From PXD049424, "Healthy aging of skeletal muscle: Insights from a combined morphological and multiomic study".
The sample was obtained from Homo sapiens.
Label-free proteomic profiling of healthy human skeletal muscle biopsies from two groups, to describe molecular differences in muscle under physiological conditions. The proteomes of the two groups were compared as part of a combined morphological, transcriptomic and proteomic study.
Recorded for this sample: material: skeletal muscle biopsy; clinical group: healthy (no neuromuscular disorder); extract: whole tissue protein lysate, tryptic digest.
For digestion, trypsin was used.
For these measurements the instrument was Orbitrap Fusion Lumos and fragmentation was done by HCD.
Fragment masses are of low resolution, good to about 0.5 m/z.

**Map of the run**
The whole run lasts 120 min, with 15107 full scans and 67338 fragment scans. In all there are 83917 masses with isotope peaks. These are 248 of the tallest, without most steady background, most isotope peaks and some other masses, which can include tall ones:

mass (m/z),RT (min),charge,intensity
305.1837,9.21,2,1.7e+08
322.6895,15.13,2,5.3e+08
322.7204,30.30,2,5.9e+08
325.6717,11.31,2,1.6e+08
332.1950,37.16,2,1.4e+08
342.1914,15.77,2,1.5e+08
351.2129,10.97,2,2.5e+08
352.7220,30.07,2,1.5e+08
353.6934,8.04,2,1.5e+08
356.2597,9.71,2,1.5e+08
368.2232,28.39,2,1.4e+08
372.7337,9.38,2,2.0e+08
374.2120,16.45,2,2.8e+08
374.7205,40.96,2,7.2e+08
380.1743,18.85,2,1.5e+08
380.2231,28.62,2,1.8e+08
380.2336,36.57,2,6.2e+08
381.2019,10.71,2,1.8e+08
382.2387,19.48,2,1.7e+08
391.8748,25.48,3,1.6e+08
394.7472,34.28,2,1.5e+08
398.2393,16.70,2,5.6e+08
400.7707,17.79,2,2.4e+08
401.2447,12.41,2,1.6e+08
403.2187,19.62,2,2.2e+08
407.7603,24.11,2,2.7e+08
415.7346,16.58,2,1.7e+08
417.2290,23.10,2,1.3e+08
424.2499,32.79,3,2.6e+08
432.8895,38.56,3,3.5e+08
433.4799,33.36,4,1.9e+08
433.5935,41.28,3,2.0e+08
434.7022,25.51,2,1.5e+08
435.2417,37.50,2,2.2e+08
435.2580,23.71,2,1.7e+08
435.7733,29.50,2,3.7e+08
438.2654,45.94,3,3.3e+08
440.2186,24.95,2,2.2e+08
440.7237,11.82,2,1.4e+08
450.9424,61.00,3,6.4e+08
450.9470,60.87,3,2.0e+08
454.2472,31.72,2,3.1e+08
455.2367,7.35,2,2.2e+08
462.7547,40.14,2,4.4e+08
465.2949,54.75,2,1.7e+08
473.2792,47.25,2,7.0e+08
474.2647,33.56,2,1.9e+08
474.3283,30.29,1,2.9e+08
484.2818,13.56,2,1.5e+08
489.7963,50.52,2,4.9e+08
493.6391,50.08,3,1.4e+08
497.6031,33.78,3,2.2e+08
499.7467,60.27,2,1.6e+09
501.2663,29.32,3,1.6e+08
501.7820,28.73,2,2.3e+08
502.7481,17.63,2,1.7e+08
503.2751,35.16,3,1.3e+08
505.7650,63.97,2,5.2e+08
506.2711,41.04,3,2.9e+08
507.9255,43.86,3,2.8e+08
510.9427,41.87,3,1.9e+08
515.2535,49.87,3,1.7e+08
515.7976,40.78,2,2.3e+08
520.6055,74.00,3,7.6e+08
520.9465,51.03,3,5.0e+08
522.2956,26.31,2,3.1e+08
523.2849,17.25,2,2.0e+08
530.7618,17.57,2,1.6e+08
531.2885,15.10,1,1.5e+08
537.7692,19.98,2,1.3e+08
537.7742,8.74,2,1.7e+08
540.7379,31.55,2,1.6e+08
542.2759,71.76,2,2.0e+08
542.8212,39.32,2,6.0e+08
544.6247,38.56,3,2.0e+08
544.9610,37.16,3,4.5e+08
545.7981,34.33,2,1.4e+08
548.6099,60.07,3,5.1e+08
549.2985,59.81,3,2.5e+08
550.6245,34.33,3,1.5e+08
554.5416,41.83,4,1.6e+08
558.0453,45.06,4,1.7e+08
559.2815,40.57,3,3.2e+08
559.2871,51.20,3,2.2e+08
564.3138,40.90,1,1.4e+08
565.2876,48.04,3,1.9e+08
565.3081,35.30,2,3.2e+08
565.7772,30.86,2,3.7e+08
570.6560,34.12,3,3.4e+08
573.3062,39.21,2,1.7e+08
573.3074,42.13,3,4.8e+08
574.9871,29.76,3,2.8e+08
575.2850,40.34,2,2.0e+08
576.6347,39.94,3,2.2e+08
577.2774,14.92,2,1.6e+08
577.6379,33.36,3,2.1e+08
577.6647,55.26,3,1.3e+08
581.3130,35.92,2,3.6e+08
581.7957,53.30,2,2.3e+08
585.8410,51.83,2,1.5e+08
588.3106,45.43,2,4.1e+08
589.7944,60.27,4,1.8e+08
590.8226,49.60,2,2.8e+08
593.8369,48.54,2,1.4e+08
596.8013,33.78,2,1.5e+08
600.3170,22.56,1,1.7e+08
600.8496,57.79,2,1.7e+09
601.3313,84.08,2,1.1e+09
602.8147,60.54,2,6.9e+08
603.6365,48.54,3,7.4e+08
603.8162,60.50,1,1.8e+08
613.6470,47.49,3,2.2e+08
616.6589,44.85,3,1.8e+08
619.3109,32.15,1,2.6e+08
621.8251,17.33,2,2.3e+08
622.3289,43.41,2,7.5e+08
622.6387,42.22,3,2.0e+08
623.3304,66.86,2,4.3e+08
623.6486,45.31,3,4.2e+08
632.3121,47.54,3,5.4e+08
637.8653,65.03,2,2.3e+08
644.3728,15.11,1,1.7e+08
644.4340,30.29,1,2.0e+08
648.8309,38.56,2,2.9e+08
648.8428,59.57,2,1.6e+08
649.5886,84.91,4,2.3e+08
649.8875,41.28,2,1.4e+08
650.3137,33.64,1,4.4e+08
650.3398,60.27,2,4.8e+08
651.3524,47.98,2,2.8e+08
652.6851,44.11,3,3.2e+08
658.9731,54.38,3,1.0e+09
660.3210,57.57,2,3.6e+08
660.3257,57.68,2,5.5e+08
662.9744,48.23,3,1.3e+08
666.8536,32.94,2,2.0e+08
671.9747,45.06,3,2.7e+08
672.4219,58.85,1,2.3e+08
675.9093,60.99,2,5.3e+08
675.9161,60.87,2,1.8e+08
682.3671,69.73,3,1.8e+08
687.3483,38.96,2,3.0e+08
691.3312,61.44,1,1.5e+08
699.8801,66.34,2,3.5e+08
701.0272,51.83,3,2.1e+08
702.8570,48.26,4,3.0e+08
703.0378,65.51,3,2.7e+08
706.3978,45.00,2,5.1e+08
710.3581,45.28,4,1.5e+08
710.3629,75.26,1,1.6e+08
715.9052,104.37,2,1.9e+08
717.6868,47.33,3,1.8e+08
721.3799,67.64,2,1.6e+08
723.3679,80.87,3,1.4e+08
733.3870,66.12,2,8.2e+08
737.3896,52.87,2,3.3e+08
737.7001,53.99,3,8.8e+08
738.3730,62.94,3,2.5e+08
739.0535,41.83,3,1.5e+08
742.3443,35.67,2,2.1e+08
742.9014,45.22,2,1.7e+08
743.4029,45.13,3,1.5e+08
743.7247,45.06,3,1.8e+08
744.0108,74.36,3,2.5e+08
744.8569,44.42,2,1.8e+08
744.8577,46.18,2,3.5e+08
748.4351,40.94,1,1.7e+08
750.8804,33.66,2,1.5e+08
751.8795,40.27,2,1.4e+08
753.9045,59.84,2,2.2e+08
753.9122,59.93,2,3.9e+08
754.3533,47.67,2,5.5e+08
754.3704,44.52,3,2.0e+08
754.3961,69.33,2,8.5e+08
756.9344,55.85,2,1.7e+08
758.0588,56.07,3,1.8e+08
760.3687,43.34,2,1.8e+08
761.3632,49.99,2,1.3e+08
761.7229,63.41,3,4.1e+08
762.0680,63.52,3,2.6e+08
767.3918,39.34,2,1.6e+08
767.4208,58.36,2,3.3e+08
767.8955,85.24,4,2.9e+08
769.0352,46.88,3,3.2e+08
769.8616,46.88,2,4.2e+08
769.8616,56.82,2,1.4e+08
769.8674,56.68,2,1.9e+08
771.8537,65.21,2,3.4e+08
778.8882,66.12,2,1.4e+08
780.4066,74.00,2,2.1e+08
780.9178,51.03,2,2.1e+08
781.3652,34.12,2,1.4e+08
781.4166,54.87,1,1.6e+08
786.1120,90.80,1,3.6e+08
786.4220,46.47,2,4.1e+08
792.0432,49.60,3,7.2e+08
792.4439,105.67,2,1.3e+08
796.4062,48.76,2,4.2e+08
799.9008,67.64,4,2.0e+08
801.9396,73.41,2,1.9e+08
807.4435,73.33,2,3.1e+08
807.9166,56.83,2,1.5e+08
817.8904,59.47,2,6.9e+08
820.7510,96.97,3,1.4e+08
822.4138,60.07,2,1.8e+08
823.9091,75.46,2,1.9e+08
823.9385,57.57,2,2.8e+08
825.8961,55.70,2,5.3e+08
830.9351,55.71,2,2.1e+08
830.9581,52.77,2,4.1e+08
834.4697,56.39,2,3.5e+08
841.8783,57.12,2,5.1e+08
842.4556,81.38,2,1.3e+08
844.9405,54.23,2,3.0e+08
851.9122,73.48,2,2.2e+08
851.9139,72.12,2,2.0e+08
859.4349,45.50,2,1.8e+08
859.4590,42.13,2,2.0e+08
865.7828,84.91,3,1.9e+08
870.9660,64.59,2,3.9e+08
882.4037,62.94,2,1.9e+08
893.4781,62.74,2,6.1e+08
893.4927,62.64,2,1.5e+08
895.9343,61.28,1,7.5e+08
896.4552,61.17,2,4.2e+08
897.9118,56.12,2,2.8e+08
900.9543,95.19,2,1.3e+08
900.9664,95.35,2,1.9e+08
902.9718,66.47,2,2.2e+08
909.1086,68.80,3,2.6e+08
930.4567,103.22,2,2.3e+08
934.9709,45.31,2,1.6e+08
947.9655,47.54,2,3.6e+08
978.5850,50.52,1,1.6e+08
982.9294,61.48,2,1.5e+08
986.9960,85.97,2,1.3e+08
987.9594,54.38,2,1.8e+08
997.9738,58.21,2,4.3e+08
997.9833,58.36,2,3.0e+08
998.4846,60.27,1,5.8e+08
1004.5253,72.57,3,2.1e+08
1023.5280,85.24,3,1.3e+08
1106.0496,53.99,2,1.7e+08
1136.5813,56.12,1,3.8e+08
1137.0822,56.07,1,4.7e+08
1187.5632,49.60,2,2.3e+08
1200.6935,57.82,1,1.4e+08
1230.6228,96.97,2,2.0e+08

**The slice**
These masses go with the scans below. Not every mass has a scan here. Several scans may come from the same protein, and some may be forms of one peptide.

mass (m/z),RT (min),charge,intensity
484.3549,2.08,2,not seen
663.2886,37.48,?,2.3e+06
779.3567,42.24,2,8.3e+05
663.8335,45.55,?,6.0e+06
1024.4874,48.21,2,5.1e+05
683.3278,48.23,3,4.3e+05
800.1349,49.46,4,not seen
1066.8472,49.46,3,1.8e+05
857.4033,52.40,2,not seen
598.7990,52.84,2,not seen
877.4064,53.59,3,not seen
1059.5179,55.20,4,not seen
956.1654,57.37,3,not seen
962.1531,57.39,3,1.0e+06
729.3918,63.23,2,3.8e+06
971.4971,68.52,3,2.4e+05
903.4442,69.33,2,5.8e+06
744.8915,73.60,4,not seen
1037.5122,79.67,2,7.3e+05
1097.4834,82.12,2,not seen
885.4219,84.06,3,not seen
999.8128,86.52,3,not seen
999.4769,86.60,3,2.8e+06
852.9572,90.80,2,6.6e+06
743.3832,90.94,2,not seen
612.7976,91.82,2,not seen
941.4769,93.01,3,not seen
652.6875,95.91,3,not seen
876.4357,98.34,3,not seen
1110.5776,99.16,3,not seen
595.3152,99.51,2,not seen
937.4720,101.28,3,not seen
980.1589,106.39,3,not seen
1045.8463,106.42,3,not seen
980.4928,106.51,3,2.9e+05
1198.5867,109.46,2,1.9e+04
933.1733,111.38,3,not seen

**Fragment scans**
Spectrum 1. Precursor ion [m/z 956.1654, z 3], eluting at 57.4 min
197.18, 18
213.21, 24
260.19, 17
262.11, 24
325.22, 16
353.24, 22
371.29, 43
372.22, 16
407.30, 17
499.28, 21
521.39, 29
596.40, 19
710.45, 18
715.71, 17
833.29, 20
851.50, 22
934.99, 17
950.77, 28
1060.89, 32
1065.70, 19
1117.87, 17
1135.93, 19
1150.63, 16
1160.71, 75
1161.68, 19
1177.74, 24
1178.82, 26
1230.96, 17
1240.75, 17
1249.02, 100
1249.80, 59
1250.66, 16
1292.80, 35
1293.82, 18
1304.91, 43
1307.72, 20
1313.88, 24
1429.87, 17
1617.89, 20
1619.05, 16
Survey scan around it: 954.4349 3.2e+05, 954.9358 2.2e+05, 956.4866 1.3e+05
Fragment matches: 260.19 -> y2, 407.30 -> y3, 521.39 -> y4, 1177.74 -> y11, 1292.80 -> y12, 1429.87 -> y13, 715.71 -> y13++, 1617.89 -> y15, 1135.93 -> y22++, 1249.02 -> y24++, 371.29 -> b3, 710.45 -> b6, 1150.63 -> b11, 1060.89 -> b21++, 1230.96 -> b24++, 1160.71 -> y11-NH3, 353.24 -> b3-H2O, 1161.68 -> y11-NH3 isotope, 1293.82 -> y12 isotope, 1619.05 -> y15 isotope
Leading candidate: KIEPELD(-h2o)GSAQVTSHDASTNGLINFIK
How sure: 0.25
Other possibilities: KIEPELDGS(-h2o)AQVTSHDASTNGLINFIK (confidence 0.10)
Positional isomers that this scan does not fully resolve.
Source protein: Glucose-6-phosphate isomerase (GPI, P06744), if the peptide is right

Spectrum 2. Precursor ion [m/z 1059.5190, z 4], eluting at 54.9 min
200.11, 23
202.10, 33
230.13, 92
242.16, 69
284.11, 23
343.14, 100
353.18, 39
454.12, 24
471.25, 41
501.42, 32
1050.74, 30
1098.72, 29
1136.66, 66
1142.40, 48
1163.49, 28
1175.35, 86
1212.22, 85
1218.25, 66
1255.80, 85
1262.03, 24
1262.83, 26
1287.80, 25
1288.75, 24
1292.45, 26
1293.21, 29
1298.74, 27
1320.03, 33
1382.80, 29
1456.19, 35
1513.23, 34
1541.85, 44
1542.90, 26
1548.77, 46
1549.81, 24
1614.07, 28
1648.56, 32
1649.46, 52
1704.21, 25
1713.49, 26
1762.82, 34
Fragment matches: -
Leading candidate: not identified

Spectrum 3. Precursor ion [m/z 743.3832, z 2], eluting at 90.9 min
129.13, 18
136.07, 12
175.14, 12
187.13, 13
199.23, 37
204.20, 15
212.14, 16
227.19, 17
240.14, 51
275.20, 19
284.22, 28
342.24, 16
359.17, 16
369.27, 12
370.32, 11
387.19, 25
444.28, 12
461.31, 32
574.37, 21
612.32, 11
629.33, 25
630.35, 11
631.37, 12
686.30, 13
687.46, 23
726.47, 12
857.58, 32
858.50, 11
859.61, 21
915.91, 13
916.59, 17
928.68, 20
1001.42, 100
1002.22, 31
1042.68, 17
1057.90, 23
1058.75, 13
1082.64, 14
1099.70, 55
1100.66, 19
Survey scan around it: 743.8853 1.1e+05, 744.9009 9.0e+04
Fragment matches: 204.20 -> y2, 275.20 -> y3, 461.31 -> y5, 574.37 -> y6, 687.46 -> y7, 857.58 -> y9, 928.68 -> y10, 1042.68 -> y11, 1099.70 -> y12, 240.14 -> b2, 387.19 -> b3, 444.28 -> b4, 629.33 -> b6, 686.30 -> b7, 1082.64 -> b11, 129.13 -> y1-H2O, 187.13 -> y2-NH3, 369.27 -> b3-H2O, 612.32 -> b6-NH3, 212.14 -> a2, 359.17 -> a3, 630.35 -> b6 isotope, 858.50 -> y9 isotope, 1100.66 -> y12 isotope
Leading candidate: (fo)-NPFGNAGLLLGEAGK
How sure: 0.80
Source protein: Very long-chain specific acyl-CoA dehydrogenase, mitochondrial (ACADVL, P49748), if the peptide is right

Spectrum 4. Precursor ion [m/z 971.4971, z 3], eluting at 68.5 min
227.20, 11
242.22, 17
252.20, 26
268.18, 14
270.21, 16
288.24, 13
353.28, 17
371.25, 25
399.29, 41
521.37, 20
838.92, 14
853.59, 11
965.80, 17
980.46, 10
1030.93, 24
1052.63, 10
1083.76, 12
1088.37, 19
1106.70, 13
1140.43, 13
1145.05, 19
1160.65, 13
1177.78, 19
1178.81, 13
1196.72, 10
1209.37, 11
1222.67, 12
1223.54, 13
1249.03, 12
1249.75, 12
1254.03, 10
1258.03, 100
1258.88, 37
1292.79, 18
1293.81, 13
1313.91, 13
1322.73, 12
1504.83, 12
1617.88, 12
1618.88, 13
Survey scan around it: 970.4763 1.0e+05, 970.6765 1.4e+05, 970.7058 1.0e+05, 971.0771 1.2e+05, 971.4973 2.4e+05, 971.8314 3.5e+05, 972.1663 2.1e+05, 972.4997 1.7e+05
Fragment matches: 521.37 -> y4, 1106.70 -> y10, 1177.78 -> y11, 1292.79 -> y12, 1617.88 -> y15, 1030.93 -> y20++, 1088.37 -> y21++, 1145.05 -> y22++, 1209.37 -> y23++, 1258.03 -> y24++, 838.92 -> y24+++, 270.21 -> b2, 399.29 -> b3, 853.59 -> b7, 1083.76 -> b21++, 1140.43 -> b22++, 1254.03 -> b24++, 1160.65 -> y11-NH3, 252.20 -> b2-H2O, 980.46 -> b9-NH3, 371.25 -> a3, 242.22 -> a2 or y2-H2O, 1196.72 -> b11 or b23++, 965.80 -> p-H2O+++, 1178.81 -> y11 isotope, 1293.81 -> y12 isotope, 1618.88 -> y15 isotope
Leading candidate: (fo)-KIEPELDGSAQVTSHDASTNGLINFIK
How sure: 0.80
Other possibilities: K(fo)IEPELDGSAQVTSHDASTNGLINFIK (confidence 0.05)
Positional isomers that this scan does not fully resolve.
Source protein: Glucose-6-phosphate isomerase (GPI, P06744)

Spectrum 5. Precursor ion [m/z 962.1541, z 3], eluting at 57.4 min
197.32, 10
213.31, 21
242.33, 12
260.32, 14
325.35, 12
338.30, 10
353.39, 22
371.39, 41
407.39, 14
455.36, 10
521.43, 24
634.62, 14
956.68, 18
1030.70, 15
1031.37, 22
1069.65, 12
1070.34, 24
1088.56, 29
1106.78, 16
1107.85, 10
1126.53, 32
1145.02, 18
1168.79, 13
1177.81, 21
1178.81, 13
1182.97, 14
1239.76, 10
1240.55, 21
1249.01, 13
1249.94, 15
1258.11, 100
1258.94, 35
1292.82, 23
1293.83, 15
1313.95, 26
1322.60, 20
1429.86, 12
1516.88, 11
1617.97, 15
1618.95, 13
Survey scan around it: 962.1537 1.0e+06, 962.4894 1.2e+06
Fragment matches: 260.32 -> y2, 407.39 -> y3, 521.43 -> y4, 1106.78 -> y10, 1177.81 -> y11, 1292.82 -> y12, 1429.86 -> y13, 1516.88 -> y14, 1617.97 -> y15, 1030.70 -> y20++, 1145.02 -> y22++, 1258.11 -> y24++, 1322.60 -> y25++, 242.33 -> b2, 371.39 -> b3, 1168.79 -> b11, 1069.65 -> b21++, 1126.53 -> b22++, 1182.97 -> b23++, 353.39 -> b3-H2O, 634.62 -> y5 or b12++, 1239.76 -> b24++ or a12, 1107.85 -> y10 isotope, 1178.81 -> y11 isotope, 1293.83 -> y12 isotope, 1618.95 -> y15 isotope
Leading candidate: KIEPELDGSAQVTSHDASTNGLINFIK
How sure: 0.90
Source protein: Glucose-6-phosphate isomerase (GPI, P06744)

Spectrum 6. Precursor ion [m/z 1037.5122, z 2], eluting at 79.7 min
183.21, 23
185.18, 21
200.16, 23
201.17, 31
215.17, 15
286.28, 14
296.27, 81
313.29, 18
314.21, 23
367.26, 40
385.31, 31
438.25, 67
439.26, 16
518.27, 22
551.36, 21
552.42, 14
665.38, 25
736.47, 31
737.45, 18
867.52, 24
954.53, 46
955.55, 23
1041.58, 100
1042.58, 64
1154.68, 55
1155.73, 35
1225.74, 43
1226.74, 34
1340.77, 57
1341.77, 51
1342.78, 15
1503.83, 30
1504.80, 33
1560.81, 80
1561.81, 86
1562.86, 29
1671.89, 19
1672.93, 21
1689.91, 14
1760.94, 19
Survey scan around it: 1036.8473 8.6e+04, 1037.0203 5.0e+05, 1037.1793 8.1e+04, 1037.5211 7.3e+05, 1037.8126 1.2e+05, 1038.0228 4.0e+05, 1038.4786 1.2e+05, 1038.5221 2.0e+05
Fragment matches: 367.26 -> y3, 438.25 -> y4, 551.36 -> y5, 665.38 -> y6, 736.47 -> y7, 867.52 -> y8, 954.53 -> y9, 1041.58 -> y10, 1154.68 -> y11, 1225.74 -> y12, 1340.77 -> y13, 1503.83 -> y14, 1560.81 -> y15, 1760.94 -> y17, 201.17 -> b2, 314.21 -> b3, 385.31 -> b4, 1671.89 -> y16-H2O, 183.21 -> b2-H2O, 296.27 -> b3-H2O, 286.28 -> a3, 1689.91 -> y16 or b17-H2O, 439.26 -> y4 isotope, 737.45 -> y7 isotope, 955.55 -> y9 isotope, 1042.58 -> y10 isotope, 1155.73 -> y11 isotope, 1226.74 -> y12 isotope, 1341.77 -> y13 isotope, 1504.80 -> y14 isotope, 1561.81 -> y15 isotope, 1672.93 -> y16-H2O isotope
Leading candidate: VTIAQ(deam)GYDALSSMANIAGYK
How sure: 0.60
Source protein: NAD(P) transhydrogenase, mitochondrial (NNT, Q13423), if the peptide is right

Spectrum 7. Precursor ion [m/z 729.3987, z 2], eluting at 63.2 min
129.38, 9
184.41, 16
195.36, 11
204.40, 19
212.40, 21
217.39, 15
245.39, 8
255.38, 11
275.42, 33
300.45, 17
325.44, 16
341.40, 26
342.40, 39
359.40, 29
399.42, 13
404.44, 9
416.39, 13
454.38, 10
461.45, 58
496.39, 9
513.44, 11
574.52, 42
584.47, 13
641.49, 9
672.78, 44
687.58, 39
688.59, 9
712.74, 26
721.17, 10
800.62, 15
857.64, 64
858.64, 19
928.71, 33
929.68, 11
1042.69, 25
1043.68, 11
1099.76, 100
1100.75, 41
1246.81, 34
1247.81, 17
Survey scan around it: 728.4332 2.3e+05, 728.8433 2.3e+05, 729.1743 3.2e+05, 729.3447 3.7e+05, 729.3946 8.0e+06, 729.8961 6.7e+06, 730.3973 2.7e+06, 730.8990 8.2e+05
Fragment matches: 204.40 -> y2, 275.42 -> y3, 404.44 -> y4, 461.45 -> y5, 574.52 -> y6, 687.58 -> y7, 800.62 -> y8, 857.64 -> y9, 928.71 -> y10, 1042.69 -> y11, 1099.76 -> y12, 1246.81 -> y13, 672.78 -> y14++, 212.40 -> b2, 359.40 -> b3, 416.39 -> b4, 195.36 -> b2-NH3, 341.40 -> b3-H2O, 342.40 -> b3-NH3, 399.42 -> b4-NH3, 513.44 -> b5-NH3, 584.47 -> b6-NH3, 641.49 -> b7-NH3, 184.41 -> a2, 688.59 -> y7 isotope, 858.64 -> y9 isotope, 929.68 -> y10 isotope, 1043.68 -> y11 isotope, 1100.75 -> y12 isotope, 1247.81 -> y13 isotope
Leading candidate: NPFGNAGLLLGEAGK
How sure: 0.90
Source protein: Very long-chain specific acyl-CoA dehydrogenase, mitochondrial (ACADVL, P49748)

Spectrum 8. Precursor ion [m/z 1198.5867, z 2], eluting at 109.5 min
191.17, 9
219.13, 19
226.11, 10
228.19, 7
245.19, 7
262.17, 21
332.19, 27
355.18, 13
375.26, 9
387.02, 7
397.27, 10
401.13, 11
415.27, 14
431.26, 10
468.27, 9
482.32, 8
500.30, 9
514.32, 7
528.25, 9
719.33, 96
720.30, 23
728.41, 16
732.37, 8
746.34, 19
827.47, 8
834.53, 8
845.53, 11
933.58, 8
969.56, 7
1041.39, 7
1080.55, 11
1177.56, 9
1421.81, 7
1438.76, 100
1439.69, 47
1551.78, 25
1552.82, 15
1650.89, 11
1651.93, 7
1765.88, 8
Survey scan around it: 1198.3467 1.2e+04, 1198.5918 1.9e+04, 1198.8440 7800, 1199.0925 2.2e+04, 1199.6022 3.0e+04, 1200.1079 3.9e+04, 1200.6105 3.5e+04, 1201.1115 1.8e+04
Fragment matches: 262.17 -> y2, 719.33 -> y6, 834.53 -> y7, 933.58 -> y8, 1080.55 -> y9, 1438.76 -> y12, 1551.78 -> y13, 1650.89 -> y14, 1765.88 -> y15, 219.13 -> b2, 332.19 -> b3, 431.26 -> b4, 746.34 -> b7, 845.53 -> b8, 245.19 -> y2-NH3, 1177.56 -> y10-NH3, 1421.81 -> y12-NH3, 500.30 -> b5-H2O, 728.41 -> b7-H2O, 827.47 -> b8-H2O, 191.17 -> a2, 720.30 -> y6 isotope, 1439.69 -> y12 isotope, 1552.82 -> y13 isotope, 1651.93 -> y14 isotope
Leading candidate: SMIVSLDVLPFNFVDPNMDSR
How sure: 0.99
Source protein: Isoform 6 of Titin (TTN, Q8WZ42-6)

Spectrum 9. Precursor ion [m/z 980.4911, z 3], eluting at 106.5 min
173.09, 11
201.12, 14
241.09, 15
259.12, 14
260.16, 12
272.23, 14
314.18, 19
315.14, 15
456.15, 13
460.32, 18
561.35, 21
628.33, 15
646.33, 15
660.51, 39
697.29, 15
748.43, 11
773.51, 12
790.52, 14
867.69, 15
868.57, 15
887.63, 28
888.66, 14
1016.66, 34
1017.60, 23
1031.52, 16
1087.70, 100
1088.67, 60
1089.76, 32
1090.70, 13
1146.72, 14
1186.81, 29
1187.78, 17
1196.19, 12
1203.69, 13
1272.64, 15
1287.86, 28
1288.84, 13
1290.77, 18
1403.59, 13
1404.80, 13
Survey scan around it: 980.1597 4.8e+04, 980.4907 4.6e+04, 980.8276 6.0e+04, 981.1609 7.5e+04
Fragment matches: 460.32 -> y4, 561.35 -> y5, 660.51 -> y6, 773.51 -> y7, 887.63 -> y8, 1016.66 -> y9, 1087.70 -> y10, 1186.81 -> y11, 1287.86 -> y12, 868.57 -> y16++, 272.23 -> b3, 646.33 -> b7, 790.52 -> b9, 1031.52 -> b11, 1203.69 -> b13, 628.33 -> b7-H2O, 1272.64 -> b14-H2O, 1290.77 -> y25++ or b14, 888.66 -> y8 isotope, 1017.60 -> y9 isotope, 1187.78 -> y11 isotope, 1288.84 -> y12 isotope
Leading candidate: LGTSDATGSLQGDSMTETVAENIVTSILK picked at isotope +1
How sure: 0.90
Source protein: Synemin (SYNM, O15061)

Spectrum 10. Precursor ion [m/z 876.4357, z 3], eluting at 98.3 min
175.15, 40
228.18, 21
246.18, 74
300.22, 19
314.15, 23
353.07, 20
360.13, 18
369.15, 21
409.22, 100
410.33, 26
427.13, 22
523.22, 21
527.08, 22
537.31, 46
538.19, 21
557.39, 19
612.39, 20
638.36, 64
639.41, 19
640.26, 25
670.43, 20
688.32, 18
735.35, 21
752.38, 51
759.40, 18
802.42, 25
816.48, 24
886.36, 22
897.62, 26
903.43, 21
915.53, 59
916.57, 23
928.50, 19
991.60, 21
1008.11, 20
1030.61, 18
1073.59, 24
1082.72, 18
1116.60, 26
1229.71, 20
Fragment matches: 175.15 -> y1, 246.18 -> y2, 409.22 -> y3, 537.31 -> y4, 638.36 -> y5, 752.38 -> y6, 903.43 -> y7, 1073.59 -> y9, 1229.71 -> y11, 300.22 -> b3, 688.32 -> b7, 816.48 -> b8, 915.53 -> b9, 228.18 -> y2-H2O, 735.35 -> y6-NH3, 886.36 -> y7-NH3, 557.39 -> b6-H2O, 670.43 -> b7-H2O, 897.62 -> y17-H2O++ or b9-H2O, 410.33 -> y3 isotope, 538.19 -> y4 isotope, 639.41 -> y5 isotope, 916.57 -> b9 isotope
Leading candidate: ELGAFGLQVPSELGGVGLC(triox)NTQYAR
How sure: 0.90
Source protein: Very long-chain specific acyl-CoA dehydrogenase, mitochondrial (ACADVL, P49748)

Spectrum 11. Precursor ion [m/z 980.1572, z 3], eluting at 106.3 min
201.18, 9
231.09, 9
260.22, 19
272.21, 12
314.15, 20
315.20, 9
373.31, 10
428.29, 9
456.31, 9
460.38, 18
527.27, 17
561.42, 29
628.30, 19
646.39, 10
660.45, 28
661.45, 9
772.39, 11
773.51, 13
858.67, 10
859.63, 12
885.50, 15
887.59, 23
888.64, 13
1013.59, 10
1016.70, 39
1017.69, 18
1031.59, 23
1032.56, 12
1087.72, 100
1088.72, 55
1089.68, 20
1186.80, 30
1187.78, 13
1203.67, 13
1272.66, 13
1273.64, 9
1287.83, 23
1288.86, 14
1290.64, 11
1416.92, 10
Fragment matches: 260.22 -> y2, 373.31 -> y3, 460.38 -> y4, 561.42 -> y5, 660.45 -> y6, 773.51 -> y7, 887.59 -> y8, 1016.70 -> y9, 1087.72 -> y10, 1186.80 -> y11, 1287.83 -> y12, 1416.92 -> y13, 272.21 -> b3, 646.39 -> b7, 1031.59 -> b11, 1203.67 -> b13, 1290.64 -> b14, 859.63 -> y16-H2O++, 456.31 -> b5-H2O, 527.27 -> b6-H2O, 628.30 -> b7-H2O, 772.39 -> b9-H2O, 885.50 -> b10-H2O, 1013.59 -> b11-H2O, 1272.66 -> b14-H2O, 661.45 -> y6 isotope, 888.64 -> y8 isotope, 1017.69 -> y9 isotope, 1032.56 -> b11 isotope, 1088.72 -> y10 isotope, 1187.78 -> y11 isotope, 1273.64 -> b14-H2O isotope, 1288.86 -> y12 isotope
Leading candidate: LGTSDATGSLQGDSMTETVAENIVTSILK
How sure: 0.99
Source protein: Synemin (SYNM, O15061)

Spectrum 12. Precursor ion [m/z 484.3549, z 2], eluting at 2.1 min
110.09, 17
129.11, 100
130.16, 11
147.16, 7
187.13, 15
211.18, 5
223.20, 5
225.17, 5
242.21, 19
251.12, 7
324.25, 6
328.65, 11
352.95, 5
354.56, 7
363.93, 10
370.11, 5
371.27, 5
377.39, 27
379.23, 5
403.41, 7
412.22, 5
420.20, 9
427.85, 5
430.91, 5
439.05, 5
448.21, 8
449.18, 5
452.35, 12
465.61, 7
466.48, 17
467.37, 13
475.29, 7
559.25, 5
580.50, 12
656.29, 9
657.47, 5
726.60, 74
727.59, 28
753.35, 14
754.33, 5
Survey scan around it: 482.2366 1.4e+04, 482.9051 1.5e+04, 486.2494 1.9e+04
Fragment matches: 147.16 -> y1, 726.60 -> y6, 363.93 -> y6++, 420.20 -> y7++, 242.21 -> b2, 129.11 -> y1-H2O, 580.50 -> y5-H2O, 225.17 -> b2-NH3, 727.59 -> y6 isotope
Leading candidate: KLKPKLLK
How sure: 0.98
Source protein: Kinetochore-associated protein 1 (KNTC1, P50748)

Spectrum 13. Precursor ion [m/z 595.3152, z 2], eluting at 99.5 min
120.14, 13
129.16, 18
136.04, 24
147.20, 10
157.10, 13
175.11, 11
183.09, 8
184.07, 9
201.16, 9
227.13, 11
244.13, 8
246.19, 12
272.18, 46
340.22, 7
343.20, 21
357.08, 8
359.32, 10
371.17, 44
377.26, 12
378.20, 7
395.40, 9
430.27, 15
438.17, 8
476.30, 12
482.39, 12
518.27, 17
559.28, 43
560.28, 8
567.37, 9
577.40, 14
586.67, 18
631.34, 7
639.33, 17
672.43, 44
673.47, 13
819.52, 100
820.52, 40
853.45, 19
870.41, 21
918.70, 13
Fragment matches: 175.11 -> y1, 246.19 -> y2, 359.32 -> y3, 430.27 -> y4, 559.28 -> y5, 672.43 -> y6, 819.52 -> y7, 918.70 -> y8, 157.10 -> b2, 272.18 -> b3, 371.17 -> b4, 518.27 -> b5, 631.34 -> b6, 129.16 -> a2, 244.13 -> a3, 343.20 -> a4, 586.67 -> p-H2O++, 120.14 -> imm. F, 560.28 -> y5 isotope, 673.47 -> y6 isotope, 820.52 -> y7 isotope
Leading candidate: (fo)-GADVFLEALAR
How sure: 0.85
Source protein: Glycogen [starch] synthase, muscle (GYS1, P13807)

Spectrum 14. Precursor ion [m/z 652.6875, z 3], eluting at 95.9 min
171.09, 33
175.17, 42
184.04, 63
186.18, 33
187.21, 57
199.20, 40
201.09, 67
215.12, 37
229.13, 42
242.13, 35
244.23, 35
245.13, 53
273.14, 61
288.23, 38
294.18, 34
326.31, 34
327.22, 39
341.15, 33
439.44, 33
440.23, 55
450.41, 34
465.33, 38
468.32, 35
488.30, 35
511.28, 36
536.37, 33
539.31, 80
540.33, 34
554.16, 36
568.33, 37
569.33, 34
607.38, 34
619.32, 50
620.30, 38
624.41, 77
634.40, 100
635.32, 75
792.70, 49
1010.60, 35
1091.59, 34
Fragment matches: -
Leading candidate: unassigned

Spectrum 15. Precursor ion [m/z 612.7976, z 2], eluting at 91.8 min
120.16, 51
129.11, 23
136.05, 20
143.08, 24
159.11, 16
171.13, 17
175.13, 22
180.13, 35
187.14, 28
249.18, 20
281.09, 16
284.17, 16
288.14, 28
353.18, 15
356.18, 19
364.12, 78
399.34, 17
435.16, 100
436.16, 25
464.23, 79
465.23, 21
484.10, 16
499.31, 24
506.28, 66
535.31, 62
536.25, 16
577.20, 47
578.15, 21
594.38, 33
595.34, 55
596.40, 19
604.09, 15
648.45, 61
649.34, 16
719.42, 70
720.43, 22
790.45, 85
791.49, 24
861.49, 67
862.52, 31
Fragment matches: 175.13 -> y1, 464.23 -> y4, 535.31 -> y5, 648.45 -> y6, 719.42 -> y7, 790.45 -> y8, 861.49 -> y9, 364.12 -> b3, 435.16 -> b4, 506.28 -> b5, 577.20 -> b6, 288.14 -> y2-H2O, 604.09 -> p-H2O++, 120.16 -> imm. F, 436.16 -> b4 isotope, 465.23 -> y4 isotope, 536.25 -> y5 isotope, 578.15 -> b6 isotope, 649.34 -> y6 isotope, 720.43 -> y7 isotope, 791.49 -> y8 isotope, 862.52 -> y9 isotope
Leading candidate: (fo)-FGMAAALAGTMR
How sure: 0.90
Source protein: Very long-chain specific acyl-CoA dehydrogenase, mitochondrial (ACADVL, P49748)

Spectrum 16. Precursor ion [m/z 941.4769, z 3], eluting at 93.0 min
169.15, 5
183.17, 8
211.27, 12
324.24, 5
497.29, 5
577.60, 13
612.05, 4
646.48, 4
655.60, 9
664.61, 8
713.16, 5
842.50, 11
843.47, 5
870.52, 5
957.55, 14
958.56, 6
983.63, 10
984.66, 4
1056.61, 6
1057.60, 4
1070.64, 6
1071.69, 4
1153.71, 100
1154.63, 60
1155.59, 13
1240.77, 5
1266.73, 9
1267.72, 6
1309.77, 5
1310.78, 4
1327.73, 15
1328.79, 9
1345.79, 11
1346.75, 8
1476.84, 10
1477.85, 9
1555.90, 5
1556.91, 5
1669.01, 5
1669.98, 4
Fragment matches: 211.27 -> y3++, 842.50 -> y6, 957.55 -> y7, 1056.61 -> y8, 1153.71 -> y9, 577.60 -> y9++, 1266.73 -> y10, 1476.84 -> y12, 497.29 -> b4, 870.52 -> b7, 983.63 -> b8, 1070.64 -> b9, 1345.79 -> b12, 1555.90 -> b14, 1669.01 -> b15, 1240.77 -> b11-H2O, 1327.73 -> b12-H2O, 664.61 -> b12-H2O++, 713.16 -> b13-H2O++, 843.47 -> y6 isotope, 958.56 -> y7 isotope, 984.66 -> b8 isotope, 1057.60 -> y8 isotope, 1071.69 -> b9 isotope, 1154.63 -> y9 isotope, 1267.72 -> y10 isotope, 1328.79 -> b12-H2O isotope, 1346.75 -> b12 isotope, 1477.85 -> y12 isotope, 1556.91 -> b14 isotope, 1669.98 -> b15 isotope
Leading candidate: VIFHPEFLSSTSPLLPVDYEEFVR picked at isotope +1
How sure: 0.70
Source protein: Glycogen [starch] synthase, muscle (GYS1, P13807), if the peptide is right

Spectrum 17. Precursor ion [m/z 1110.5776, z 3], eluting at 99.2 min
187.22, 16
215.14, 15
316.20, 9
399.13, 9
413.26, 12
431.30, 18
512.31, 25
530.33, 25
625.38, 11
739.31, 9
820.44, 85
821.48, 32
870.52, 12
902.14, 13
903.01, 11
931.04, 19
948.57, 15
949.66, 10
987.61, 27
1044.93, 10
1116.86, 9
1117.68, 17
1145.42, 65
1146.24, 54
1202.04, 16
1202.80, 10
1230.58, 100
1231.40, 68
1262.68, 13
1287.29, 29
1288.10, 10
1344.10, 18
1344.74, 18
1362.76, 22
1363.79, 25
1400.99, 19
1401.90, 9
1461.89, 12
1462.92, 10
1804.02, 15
Fragment matches: -
Leading candidate: no confident match

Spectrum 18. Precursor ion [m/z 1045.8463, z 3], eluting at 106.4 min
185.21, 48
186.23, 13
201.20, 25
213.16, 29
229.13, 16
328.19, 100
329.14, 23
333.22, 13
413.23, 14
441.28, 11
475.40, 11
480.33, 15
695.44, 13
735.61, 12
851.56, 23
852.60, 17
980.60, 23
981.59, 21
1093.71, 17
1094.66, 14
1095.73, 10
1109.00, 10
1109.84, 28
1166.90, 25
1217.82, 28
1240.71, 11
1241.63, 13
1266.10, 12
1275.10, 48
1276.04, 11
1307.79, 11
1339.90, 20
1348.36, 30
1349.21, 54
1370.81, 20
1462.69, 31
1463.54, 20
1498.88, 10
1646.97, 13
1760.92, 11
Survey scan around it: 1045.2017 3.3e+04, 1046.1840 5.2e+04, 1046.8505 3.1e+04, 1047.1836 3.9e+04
Fragment matches: 333.22 -> y3, 480.33 -> y4, 695.44 -> y6, 851.56 -> y8, 980.60 -> y9, 1093.71 -> y10, 1240.71 -> y11, 1109.00 -> y20++, 1166.90 -> y21++, 1348.36 -> y24++, 213.16 -> b2, 328.19 -> b3, 441.28 -> b4, 229.13 -> y2-NH3, 185.21 -> a2, 1094.66 -> y10 isotope
Leading candidate: VIDIFDTDGN(deam)GEVDFKEFIEGVSQFSVK
How sure: 0.15
Other possibilities: VIDIFDTDGNGEVDFKEFIEGVSQ(deam)FSVK (confidence 0.15); VIDIFDTDGNGEVDFKEFIEGVSQFSVK picked at isotope +1 (confidence 0.10)
Source protein: Calcineurin subunit B type 1 (PPP3R1, P63098), if the peptide is right

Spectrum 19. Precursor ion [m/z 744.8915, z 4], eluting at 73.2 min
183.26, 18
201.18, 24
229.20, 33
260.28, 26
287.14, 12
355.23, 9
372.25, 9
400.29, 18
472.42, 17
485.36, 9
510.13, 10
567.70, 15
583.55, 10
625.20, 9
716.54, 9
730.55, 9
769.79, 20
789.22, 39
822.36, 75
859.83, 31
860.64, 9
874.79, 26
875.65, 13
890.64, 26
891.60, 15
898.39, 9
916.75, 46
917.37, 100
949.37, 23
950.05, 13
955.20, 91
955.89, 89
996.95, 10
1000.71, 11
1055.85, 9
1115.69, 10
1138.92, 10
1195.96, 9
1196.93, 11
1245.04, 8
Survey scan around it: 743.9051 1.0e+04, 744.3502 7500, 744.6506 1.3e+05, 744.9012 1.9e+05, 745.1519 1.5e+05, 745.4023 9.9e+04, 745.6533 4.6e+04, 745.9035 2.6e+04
Fragment matches: 260.28 -> y2, 472.42 -> y4, 890.64 -> y8, 510.13 -> y9++, 567.70 -> y10++, 625.20 -> y11++, 769.79 -> y14++, 874.79 -> y16++, 583.55 -> y16+++, 789.22 -> y21+++, 859.83 -> y23+++, 955.20 -> y26+++, 229.20 -> b2, 1195.96 -> b22++, 1000.71 -> y9-H2O, 1115.69 -> y10-H2O, 201.18 -> a2 or b4++, 891.60 -> y8 isotope
Leading candidate: IDGN(deam)LVVRPYTPISSDDDKGFVDLVIK
How sure: 0.15
Other possibilities: IDGNLVVRPYTPISSDDDKGFVDLVIK picked at isotope +1 (confidence 0.15); IDGNLVVR(cit)PYTPISSDDDKGFVDLVIK (confidence 0.10)
Source protein: NADH-cytochrome b5 reductase 3 (CYB5R3, P00387), if the peptide is right

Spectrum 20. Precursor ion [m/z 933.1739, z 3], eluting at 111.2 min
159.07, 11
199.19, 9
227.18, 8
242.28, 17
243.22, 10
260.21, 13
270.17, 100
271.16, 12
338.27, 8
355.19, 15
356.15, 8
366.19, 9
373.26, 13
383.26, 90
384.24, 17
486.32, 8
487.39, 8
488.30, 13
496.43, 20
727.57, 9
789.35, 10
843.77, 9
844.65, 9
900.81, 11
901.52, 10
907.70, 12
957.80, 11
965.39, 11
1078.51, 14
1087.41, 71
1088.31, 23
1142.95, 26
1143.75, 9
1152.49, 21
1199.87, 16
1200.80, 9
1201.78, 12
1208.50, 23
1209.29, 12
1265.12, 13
Fragment matches: 260.21 -> y2, 373.26 -> y3, 486.32 -> y4, 727.57 -> y6, 907.70 -> y15++, 965.39 -> y16++, 1087.41 -> y18++, 1208.50 -> y20++, 1265.12 -> y21++, 270.17 -> b2, 383.26 -> b3, 496.43 -> b4, 366.19 -> b3-NH3, 242.28 -> y2-H2O or a2, 843.77 -> y14++ or y21+++, 159.07 -> imm. W, 384.24 -> b3 isotope
Leading candidate: (fo)-LQLLEPFDKWDGKDLEDLQILIK
How sure: 0.85
Source protein: Aconitate hydratase, mitochondrial (ACO2, Q99798)

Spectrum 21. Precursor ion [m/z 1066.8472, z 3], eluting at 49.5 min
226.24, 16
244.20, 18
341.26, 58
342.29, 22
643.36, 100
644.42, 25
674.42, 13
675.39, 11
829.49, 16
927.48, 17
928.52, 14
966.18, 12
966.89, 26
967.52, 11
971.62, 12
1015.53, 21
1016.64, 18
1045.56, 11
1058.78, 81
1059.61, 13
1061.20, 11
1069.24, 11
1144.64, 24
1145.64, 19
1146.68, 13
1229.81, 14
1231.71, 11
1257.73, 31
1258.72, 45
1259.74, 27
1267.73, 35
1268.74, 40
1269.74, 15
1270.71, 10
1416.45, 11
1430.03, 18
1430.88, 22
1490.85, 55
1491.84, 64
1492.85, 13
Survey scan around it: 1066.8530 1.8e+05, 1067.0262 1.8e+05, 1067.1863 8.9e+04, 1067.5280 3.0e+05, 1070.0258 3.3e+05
Fragment matches: 244.20 -> y2, 341.26 -> y3, 1267.73 -> y11, 829.49 -> b7, 1015.53 -> b9, 1144.64 -> b10, 1257.73 -> b11, 966.18 -> b17++, 226.24 -> y2-H2O, 967.52 -> y8-H2O, 1145.64 -> b10 isotope
Leading candidate: FRLEAPDADELPKGEFDPGQDTYQHPPK picked at isotope +1
How sure: 0.80
Other possibilities: FRLEAPDADELPKGEFDPGQ(deam)DTYQHPPK (confidence 0.05)
The extra dalton could be deamidation or an isotope peak.
Source protein: Aconitate hydratase, mitochondrial (ACO2, Q99798)

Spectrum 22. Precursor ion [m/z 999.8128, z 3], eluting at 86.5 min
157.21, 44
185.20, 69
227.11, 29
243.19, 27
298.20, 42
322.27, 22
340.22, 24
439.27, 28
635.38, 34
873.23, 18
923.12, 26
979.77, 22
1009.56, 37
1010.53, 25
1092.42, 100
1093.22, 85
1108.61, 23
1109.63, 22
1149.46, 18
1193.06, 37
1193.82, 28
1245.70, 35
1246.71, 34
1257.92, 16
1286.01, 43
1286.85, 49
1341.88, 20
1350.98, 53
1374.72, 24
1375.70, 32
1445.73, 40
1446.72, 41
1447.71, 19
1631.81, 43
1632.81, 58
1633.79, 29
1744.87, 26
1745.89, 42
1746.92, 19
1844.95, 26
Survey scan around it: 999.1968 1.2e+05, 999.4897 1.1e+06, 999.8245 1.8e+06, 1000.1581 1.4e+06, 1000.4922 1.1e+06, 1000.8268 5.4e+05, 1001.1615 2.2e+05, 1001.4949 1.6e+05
Fragment matches: 322.27 -> y2, 635.38 -> y5, 1010.53 -> y8, 1375.70 -> y11, 1446.72 -> y12, 1632.81 -> y13, 1745.89 -> y14, 873.23 -> y14++, 1844.95 -> y15, 923.12 -> y15++, 979.77 -> y16++, 1092.42 -> y18++, 1149.46 -> y19++, 1193.06 -> y20++, 1257.92 -> y21++, 1286.01 -> y22++, 1350.98 -> y23++, 185.20 -> b2, 298.20 -> b3, 1341.88 -> y23-H2O++, 157.21 -> a2 or y1-H2O, 1447.71 -> y12 isotope, 1633.79 -> y13 isotope, 1746.92 -> y14 isotope
Leading candidate: ALLEGESNPEIVIWAEHVEN(deam)MPSEFR
How sure: 0.85
Source protein: Synemin (SYNM, O15061)

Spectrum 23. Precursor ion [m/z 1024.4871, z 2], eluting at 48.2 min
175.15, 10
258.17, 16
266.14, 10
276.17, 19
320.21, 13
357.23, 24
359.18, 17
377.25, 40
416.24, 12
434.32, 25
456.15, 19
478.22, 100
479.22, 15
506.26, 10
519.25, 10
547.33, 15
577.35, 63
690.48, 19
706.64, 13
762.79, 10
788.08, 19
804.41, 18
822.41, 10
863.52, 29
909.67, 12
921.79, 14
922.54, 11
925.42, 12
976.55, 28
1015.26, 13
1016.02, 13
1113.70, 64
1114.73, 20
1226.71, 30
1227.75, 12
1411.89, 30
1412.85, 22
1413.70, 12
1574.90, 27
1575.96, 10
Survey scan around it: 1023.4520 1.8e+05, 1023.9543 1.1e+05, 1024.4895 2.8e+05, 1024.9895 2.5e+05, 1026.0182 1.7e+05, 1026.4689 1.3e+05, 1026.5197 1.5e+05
Fragment matches: 175.15 -> y1, 863.52 -> y7, 976.55 -> y8, 1113.70 -> y9, 1226.71 -> y10, 1411.89 -> y12, 706.64 -> y12++, 1574.90 -> y13, 788.08 -> y13++, 909.67 -> y16++, 822.41 -> b8, 357.23 -> b4-H2O, 456.15 -> b5-H2O, 804.41 -> b8-H2O, 1114.73 -> y9 isotope, 1227.75 -> y10 isotope, 1412.85 -> y12 isotope, 1575.96 -> y13 isotope
Leading candidate: DDGSVYGQIHIEEESTIR
How sure: 0.90
Source protein: Synemin (SYNM, O15061)

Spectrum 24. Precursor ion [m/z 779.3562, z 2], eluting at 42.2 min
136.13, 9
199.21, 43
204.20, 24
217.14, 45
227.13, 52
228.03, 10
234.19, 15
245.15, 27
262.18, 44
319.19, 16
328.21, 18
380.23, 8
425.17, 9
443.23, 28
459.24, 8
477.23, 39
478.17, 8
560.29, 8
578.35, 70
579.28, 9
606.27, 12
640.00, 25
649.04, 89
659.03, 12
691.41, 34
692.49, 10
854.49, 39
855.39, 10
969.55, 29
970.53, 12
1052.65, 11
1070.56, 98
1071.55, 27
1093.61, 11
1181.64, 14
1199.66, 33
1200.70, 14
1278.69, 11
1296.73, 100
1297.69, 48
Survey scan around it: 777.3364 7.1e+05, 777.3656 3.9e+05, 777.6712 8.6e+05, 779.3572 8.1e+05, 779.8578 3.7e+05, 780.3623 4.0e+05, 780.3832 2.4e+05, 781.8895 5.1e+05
Fragment matches: 204.20 -> y2, 319.19 -> y3, 477.23 -> y5, 578.35 -> y6, 691.41 -> y7, 854.49 -> y8, 969.55 -> y9, 1070.56 -> y10, 1199.66 -> y11, 1296.73 -> y12, 649.04 -> y12++, 262.18 -> b2, 459.24 -> y5-H2O, 560.29 -> y6-H2O, 1181.64 -> y11-H2O, 1278.69 -> y12-H2O, 640.00 -> y12-H2O++, 245.15 -> b2-NH3, 234.19 -> a2, 136.13 -> imm. Y, 478.17 -> y5 isotope, 579.28 -> y6 isotope, 692.49 -> y7 isotope, 855.39 -> y8 isotope, 970.53 -> y9 isotope, 1071.55 -> y10 isotope, 1200.70 -> y11 isotope, 1297.69 -> y12 isotope
Leading candidate: FNPETDYLTGTDGK
How sure: 0.99
Source protein: Aconitate hydratase, mitochondrial (ACO2, Q99798)

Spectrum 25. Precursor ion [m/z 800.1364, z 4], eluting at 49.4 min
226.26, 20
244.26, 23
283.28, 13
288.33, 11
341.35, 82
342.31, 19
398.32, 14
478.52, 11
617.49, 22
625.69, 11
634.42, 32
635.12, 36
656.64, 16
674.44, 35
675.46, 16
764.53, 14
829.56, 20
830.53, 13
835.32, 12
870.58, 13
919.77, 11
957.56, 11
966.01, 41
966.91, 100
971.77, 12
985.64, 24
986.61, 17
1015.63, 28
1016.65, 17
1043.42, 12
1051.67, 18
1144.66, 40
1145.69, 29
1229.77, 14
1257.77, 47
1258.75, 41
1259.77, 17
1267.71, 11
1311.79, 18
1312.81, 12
Fragment matches: 244.26 -> y2, 341.35 -> y3, 478.52 -> y4, 870.58 -> y7, 985.64 -> y8, 1267.71 -> y11, 634.42 -> y11++, 617.49 -> b5, 829.56 -> b7, 1015.63 -> b9, 1144.66 -> b10, 1257.77 -> b11, 835.32 -> b15++, 966.01 -> b17++, 1043.42 -> b19++, 226.26 -> y2-H2O, 1229.77 -> a11, 830.53 -> b7 isotope, 986.61 -> y8 isotope, 1016.65 -> b9 isotope, 1145.69 -> b10 isotope, 1258.75 -> b11 isotope
Leading candidate: FRLEAPDADELPKGEFDPGQDTYQHPPK
How sure: 0.90
Source protein: Aconitate hydratase, mitochondrial (ACO2, Q99798)

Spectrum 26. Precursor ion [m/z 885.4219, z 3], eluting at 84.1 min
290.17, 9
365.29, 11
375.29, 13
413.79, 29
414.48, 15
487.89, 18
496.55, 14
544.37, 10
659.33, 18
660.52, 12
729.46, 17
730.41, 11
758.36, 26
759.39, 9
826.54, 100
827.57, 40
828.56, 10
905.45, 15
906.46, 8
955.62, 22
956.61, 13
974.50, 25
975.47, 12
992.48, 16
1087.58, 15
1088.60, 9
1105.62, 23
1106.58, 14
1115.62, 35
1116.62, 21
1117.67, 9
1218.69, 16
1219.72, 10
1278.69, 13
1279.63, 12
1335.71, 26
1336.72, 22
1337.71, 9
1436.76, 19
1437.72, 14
Fragment matches: 375.29 -> y3, 729.46 -> y7, 365.29 -> y7++, 826.54 -> y8, 413.79 -> y8++, 955.62 -> y9, 1115.62 -> y10, 1278.69 -> y11, 1335.71 -> y12, 1436.76 -> y13, 659.33 -> b6, 758.36 -> b7, 905.45 -> b8, 992.48 -> b9, 1105.62 -> b10, 1218.69 -> b11, 974.50 -> b9-H2O, 1087.58 -> b10-H2O, 759.39 -> b7 isotope, 827.57 -> y8 isotope, 906.46 -> b8 isotope, 956.61 -> y9 isotope, 975.47 -> b9-H2O isotope, 1088.60 -> b10-H2O isotope, 1106.58 -> b10 isotope, 1116.62 -> y10 isotope, 1219.72 -> b11 isotope, 1279.63 -> y11 isotope, 1336.72 -> y12 isotope, 1437.72 -> y13 isotope
Leading candidate: HGGEDYVFSLLTGYC(cam)EPPTGVSLR
How sure: 0.99
Source protein: Cytochrome c1, heme protein, mitochondrial (CYC1, P08574)

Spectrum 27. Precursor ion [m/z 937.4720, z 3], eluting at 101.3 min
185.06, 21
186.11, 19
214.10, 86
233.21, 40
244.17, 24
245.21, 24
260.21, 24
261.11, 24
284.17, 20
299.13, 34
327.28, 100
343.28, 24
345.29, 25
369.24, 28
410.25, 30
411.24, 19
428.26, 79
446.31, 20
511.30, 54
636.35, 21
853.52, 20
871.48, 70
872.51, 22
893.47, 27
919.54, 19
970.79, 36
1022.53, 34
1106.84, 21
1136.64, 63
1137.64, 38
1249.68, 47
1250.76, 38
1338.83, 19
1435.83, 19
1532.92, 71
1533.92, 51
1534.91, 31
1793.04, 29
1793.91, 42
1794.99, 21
Fragment matches: 260.21 -> y2, 636.35 -> y5, 893.47 -> y7, 1022.53 -> y8, 1136.64 -> y9, 1249.68 -> y10, 1435.83 -> y12, 1532.92 -> y13, 1793.04 -> y15, 970.79 -> y16++, 214.10 -> b2, 327.28 -> b3, 428.26 -> b4, 871.48 -> b8, 410.25 -> b4-H2O, 511.30 -> b5-H2O, 853.52 -> b8-H2O, 299.13 -> a3, 872.51 -> b8 isotope, 1137.64 -> y9 isotope, 1250.76 -> y10 isotope, 1533.92 -> y13 isotope
Leading candidate: (fo)-GQLTTDQVFPYPSVLNEEQTQFLK
How sure: 0.85
Source protein: Very long-chain specific acyl-CoA dehydrogenase, mitochondrial (ACADVL, P49748)

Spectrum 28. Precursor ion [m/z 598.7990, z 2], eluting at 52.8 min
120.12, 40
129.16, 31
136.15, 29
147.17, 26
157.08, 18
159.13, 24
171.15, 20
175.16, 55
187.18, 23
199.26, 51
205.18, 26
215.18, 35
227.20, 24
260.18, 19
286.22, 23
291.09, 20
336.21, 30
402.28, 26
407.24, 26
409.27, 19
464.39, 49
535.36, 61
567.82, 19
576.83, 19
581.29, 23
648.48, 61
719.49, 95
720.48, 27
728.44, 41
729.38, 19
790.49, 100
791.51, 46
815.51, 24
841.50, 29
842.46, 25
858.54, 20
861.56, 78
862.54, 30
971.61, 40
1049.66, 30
Relative to scan 15, this peptide measures about 28.00 Da lighter. Recurring here: that scan's y1, y4, y5, y6, y7, y8 and y9. Shifted by that mass: scan 15's b3 to 336.21.
Fragment matches: 175.16 -> y1, 464.39 -> y4, 535.36 -> y5, 648.48 -> y6, 719.49 -> y7, 790.49 -> y8, 861.56 -> y9, 1049.66 -> y11, 205.18 -> b2, 336.21 -> b3, 187.18 -> b2-H2O, 407.24 -> b4 or y3, 720.48 -> y7 isotope, 791.51 -> y8 isotope, 862.54 -> y9 isotope
Leading candidate: FGMAAALAGTMR
How sure: 0.99
Source protein: Very long-chain specific acyl-CoA dehydrogenase, mitochondrial (ACADVL, P49748)

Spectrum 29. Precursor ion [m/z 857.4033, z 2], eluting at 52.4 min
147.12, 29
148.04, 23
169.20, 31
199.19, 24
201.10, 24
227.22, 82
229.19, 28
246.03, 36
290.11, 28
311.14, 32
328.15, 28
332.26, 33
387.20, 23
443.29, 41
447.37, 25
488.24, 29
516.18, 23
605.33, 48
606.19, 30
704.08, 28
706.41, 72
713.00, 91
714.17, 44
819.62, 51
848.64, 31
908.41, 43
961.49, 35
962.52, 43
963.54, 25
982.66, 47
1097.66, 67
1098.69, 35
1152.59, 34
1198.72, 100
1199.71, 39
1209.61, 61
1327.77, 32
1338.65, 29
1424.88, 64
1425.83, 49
Fragment matches: 147.12 -> y1, 332.26 -> y3, 447.37 -> y4, 605.33 -> y6, 706.41 -> y7, 819.62 -> y8, 982.66 -> y9, 1097.66 -> y10, 1198.72 -> y11, 1327.77 -> y12, 1424.88 -> y13, 713.00 -> y13++, 290.11 -> b2, 387.20 -> b3, 516.18 -> b4, 704.08 -> y13-H2O++, 488.24 -> a4, 848.64 -> p-H2O++, 1098.69 -> y10 isotope, 1199.71 -> y11 isotope, 1425.83 -> y13 isotope
Leading candidate: (fo)-FNPETDYLTGTDGKK
How sure: 0.85
Source protein: Aconitate hydratase, mitochondrial (ACO2, Q99798)

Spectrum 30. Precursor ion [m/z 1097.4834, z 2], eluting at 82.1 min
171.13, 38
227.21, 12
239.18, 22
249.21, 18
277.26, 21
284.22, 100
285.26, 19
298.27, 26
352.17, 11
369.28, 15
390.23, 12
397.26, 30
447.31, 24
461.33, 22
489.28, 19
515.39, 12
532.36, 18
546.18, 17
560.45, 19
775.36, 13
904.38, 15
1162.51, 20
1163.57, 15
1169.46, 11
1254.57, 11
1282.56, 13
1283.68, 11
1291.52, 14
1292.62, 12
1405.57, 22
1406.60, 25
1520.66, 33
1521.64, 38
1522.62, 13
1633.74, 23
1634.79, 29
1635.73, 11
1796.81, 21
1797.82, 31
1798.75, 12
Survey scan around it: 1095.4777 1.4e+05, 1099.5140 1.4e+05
Fragment matches: 352.17 -> y2, 489.28 -> y3, 546.18 -> y4, 775.36 -> y6, 904.38 -> y7, 1162.51 -> y9, 1291.52 -> y10, 1406.60 -> y11, 1521.64 -> y12, 1634.79 -> y13, 1797.82 -> y14, 171.13 -> b2, 284.22 -> b3, 397.26 -> b4, 560.45 -> b5, 369.28 -> a4, 532.36 -> a5, 1163.57 -> y9 isotope, 1292.62 -> y10 isotope, 1522.62 -> y12 isotope, 1635.73 -> y13 isotope, 1798.75 -> y14 isotope
Leading candidate: VALLYLDN(deam)EEEENDGHWF
How sure: 0.80
Other possibilities: VALLYLDNEEEENDGHWF picked at isotope +1 (confidence 0.10)
The extra dalton could be deamidation or an isotope peak.
Source protein: Synemin (SYNM, O15061)

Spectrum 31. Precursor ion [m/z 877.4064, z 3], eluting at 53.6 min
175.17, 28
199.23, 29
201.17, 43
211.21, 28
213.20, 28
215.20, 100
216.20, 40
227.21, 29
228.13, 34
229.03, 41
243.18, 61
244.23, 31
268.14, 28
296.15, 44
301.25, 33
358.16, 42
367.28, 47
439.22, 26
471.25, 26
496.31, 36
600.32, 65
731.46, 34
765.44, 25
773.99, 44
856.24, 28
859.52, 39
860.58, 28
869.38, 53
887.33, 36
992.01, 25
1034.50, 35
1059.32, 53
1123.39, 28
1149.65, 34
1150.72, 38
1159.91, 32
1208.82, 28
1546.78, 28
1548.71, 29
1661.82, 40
Fragment matches: 301.25 -> y3, 1034.50 -> y9, 1149.65 -> y10, 1546.78 -> y14, 773.99 -> y14++, 1661.82 -> y15, 1059.32 -> y19++, 1123.39 -> y20++, 243.18 -> b2, 367.28 -> b4-H2O, 496.31 -> b5-H2O, 215.20 -> a2
Leading candidate: ELAAEVEVQDGPNEDGE(-h2o)MFMRPGK
How sure: 0.25
Other possibilities: ELAAEVEVQDGPNED(-h2o)GEMFMRPGK (confidence 0.05)
Positional isomers that this scan does not fully resolve.
Source protein: Cytochrome c1, heme protein, mitochondrial (CYC1, P08574), if the peptide is right

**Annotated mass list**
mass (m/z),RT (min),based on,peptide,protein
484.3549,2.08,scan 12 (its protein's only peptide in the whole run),KLKPKLLK,KNTC1 (rests on one peptide)
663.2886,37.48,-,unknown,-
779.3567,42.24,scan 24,FNPETDYLTGTDGK,ACO2
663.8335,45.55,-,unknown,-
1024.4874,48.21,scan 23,DDGSVYGQIHIEEESTIR,SYNM
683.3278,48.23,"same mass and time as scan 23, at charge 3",DDGSVYGQIHIEEESTIR,SYNM
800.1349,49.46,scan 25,FRLEAPDADELPKGEFDPGQDTYQHPPK,ACO2
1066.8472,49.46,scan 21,FRLEAPDADELPKGEFDPGQDTYQHPPK picked at isotope +1 (uncertain),ACO2
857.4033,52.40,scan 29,(fo)-FNPETDYLTGTDGKK,ACO2
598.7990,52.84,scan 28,FGMAAALAGTMR,ACADVL
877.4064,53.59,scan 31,ELAAEVEVQDGPNEDGE(-h2o)MFMRPGK (only a guess),"CYC1, if the peptide is right"
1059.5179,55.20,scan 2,unknown,-
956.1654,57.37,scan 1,KIEPELD(-h2o)GSAQVTSHDASTNGLINFIK (only a guess),"GPI, if the peptide is right"
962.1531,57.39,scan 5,KIEPELDGSAQVTSHDASTNGLINFIK,GPI
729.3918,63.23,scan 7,NPFGNAGLLLGEAGK,ACADVL
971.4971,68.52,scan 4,(fo)-KIEPELDGSAQVTSHDASTNGLINFIK (site uncertain),GPI
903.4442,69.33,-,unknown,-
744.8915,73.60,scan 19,IDGN(deam)LVVRPYTPISSDDDKGFVDLVIK (only a guess),"CYB5R3, if the peptide is right"
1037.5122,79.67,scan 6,VTIAQ(deam)GYDALSSMANIAGYK (uncertain),"NNT, if the peptide is right"
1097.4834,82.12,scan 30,VALLYLDN(deam)EEEENDGHWF (uncertain),SYNM
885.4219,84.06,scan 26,HGGEDYVFSLLTGYC(cam)EPPTGVSLR,CYC1
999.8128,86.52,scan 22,ALLEGESNPEIVIWAEHVEN(deam)MPSEFR,SYNM
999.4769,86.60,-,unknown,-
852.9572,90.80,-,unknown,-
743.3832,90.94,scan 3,(fo)-NPFGNAGLLLGEAGK (uncertain),"ACADVL, if the peptide is right"
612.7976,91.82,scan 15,(fo)-FGMAAALAGTMR,ACADVL
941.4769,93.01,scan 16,VIFHPEFLSSTSPLLPVDYEEFVR picked at isotope +1 (uncertain),"GYS1, if the peptide is right"
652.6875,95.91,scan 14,unknown,-
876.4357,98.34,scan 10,ELGAFGLQVPSELGGVGLC(triox)NTQYAR,ACADVL
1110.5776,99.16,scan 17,unknown,-
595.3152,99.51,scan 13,(fo)-GADVFLEALAR,GYS1
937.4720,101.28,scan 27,(fo)-GQLTTDQVFPYPSVLNEEQTQFLK,ACADVL
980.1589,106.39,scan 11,LGTSDATGSLQGDSMTETVAENIVTSILK,SYNM
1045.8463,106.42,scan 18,VIDIFDTDGN(deam)GEVDFKEFIEGVSQFSVK (only a guess),"PPP3R1, if the peptide is right"
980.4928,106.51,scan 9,LGTSDATGSLQGDSMTETVAENIVTSILK picked at isotope +1,SYNM
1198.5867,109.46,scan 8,SMIVSLDVLPFNFVDPNMDSR,TTN
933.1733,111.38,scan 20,(fo)-LQLLEPFDKWDGKDLEDLQILIK,ACO2

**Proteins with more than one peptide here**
- Scans 7, 10, 15, 27 and 28: 4 peptides of Very long-chain specific acyl-CoA dehydrogenase, mitochondrial (ACADVL, P49748). These scans cover residues 80-103, 138-162, 342-353 and 493-507 of its 655 residues. Scan 3 may belong here too.
- Scans 9, 11, 22, 23 and 30: 4 peptides of Synemin (SYNM, O15061). These scans cover residues 313-338, 620-648, 845-862 and 1548-1565 of its 1565 residues.
- Scans 20, 21, 24, 25 and 29: 4 peptides of Aconitate hydratase, mitochondrial (ACO2, Q99798). These scans cover residues 507-549 and 565-587 of its 780 residues.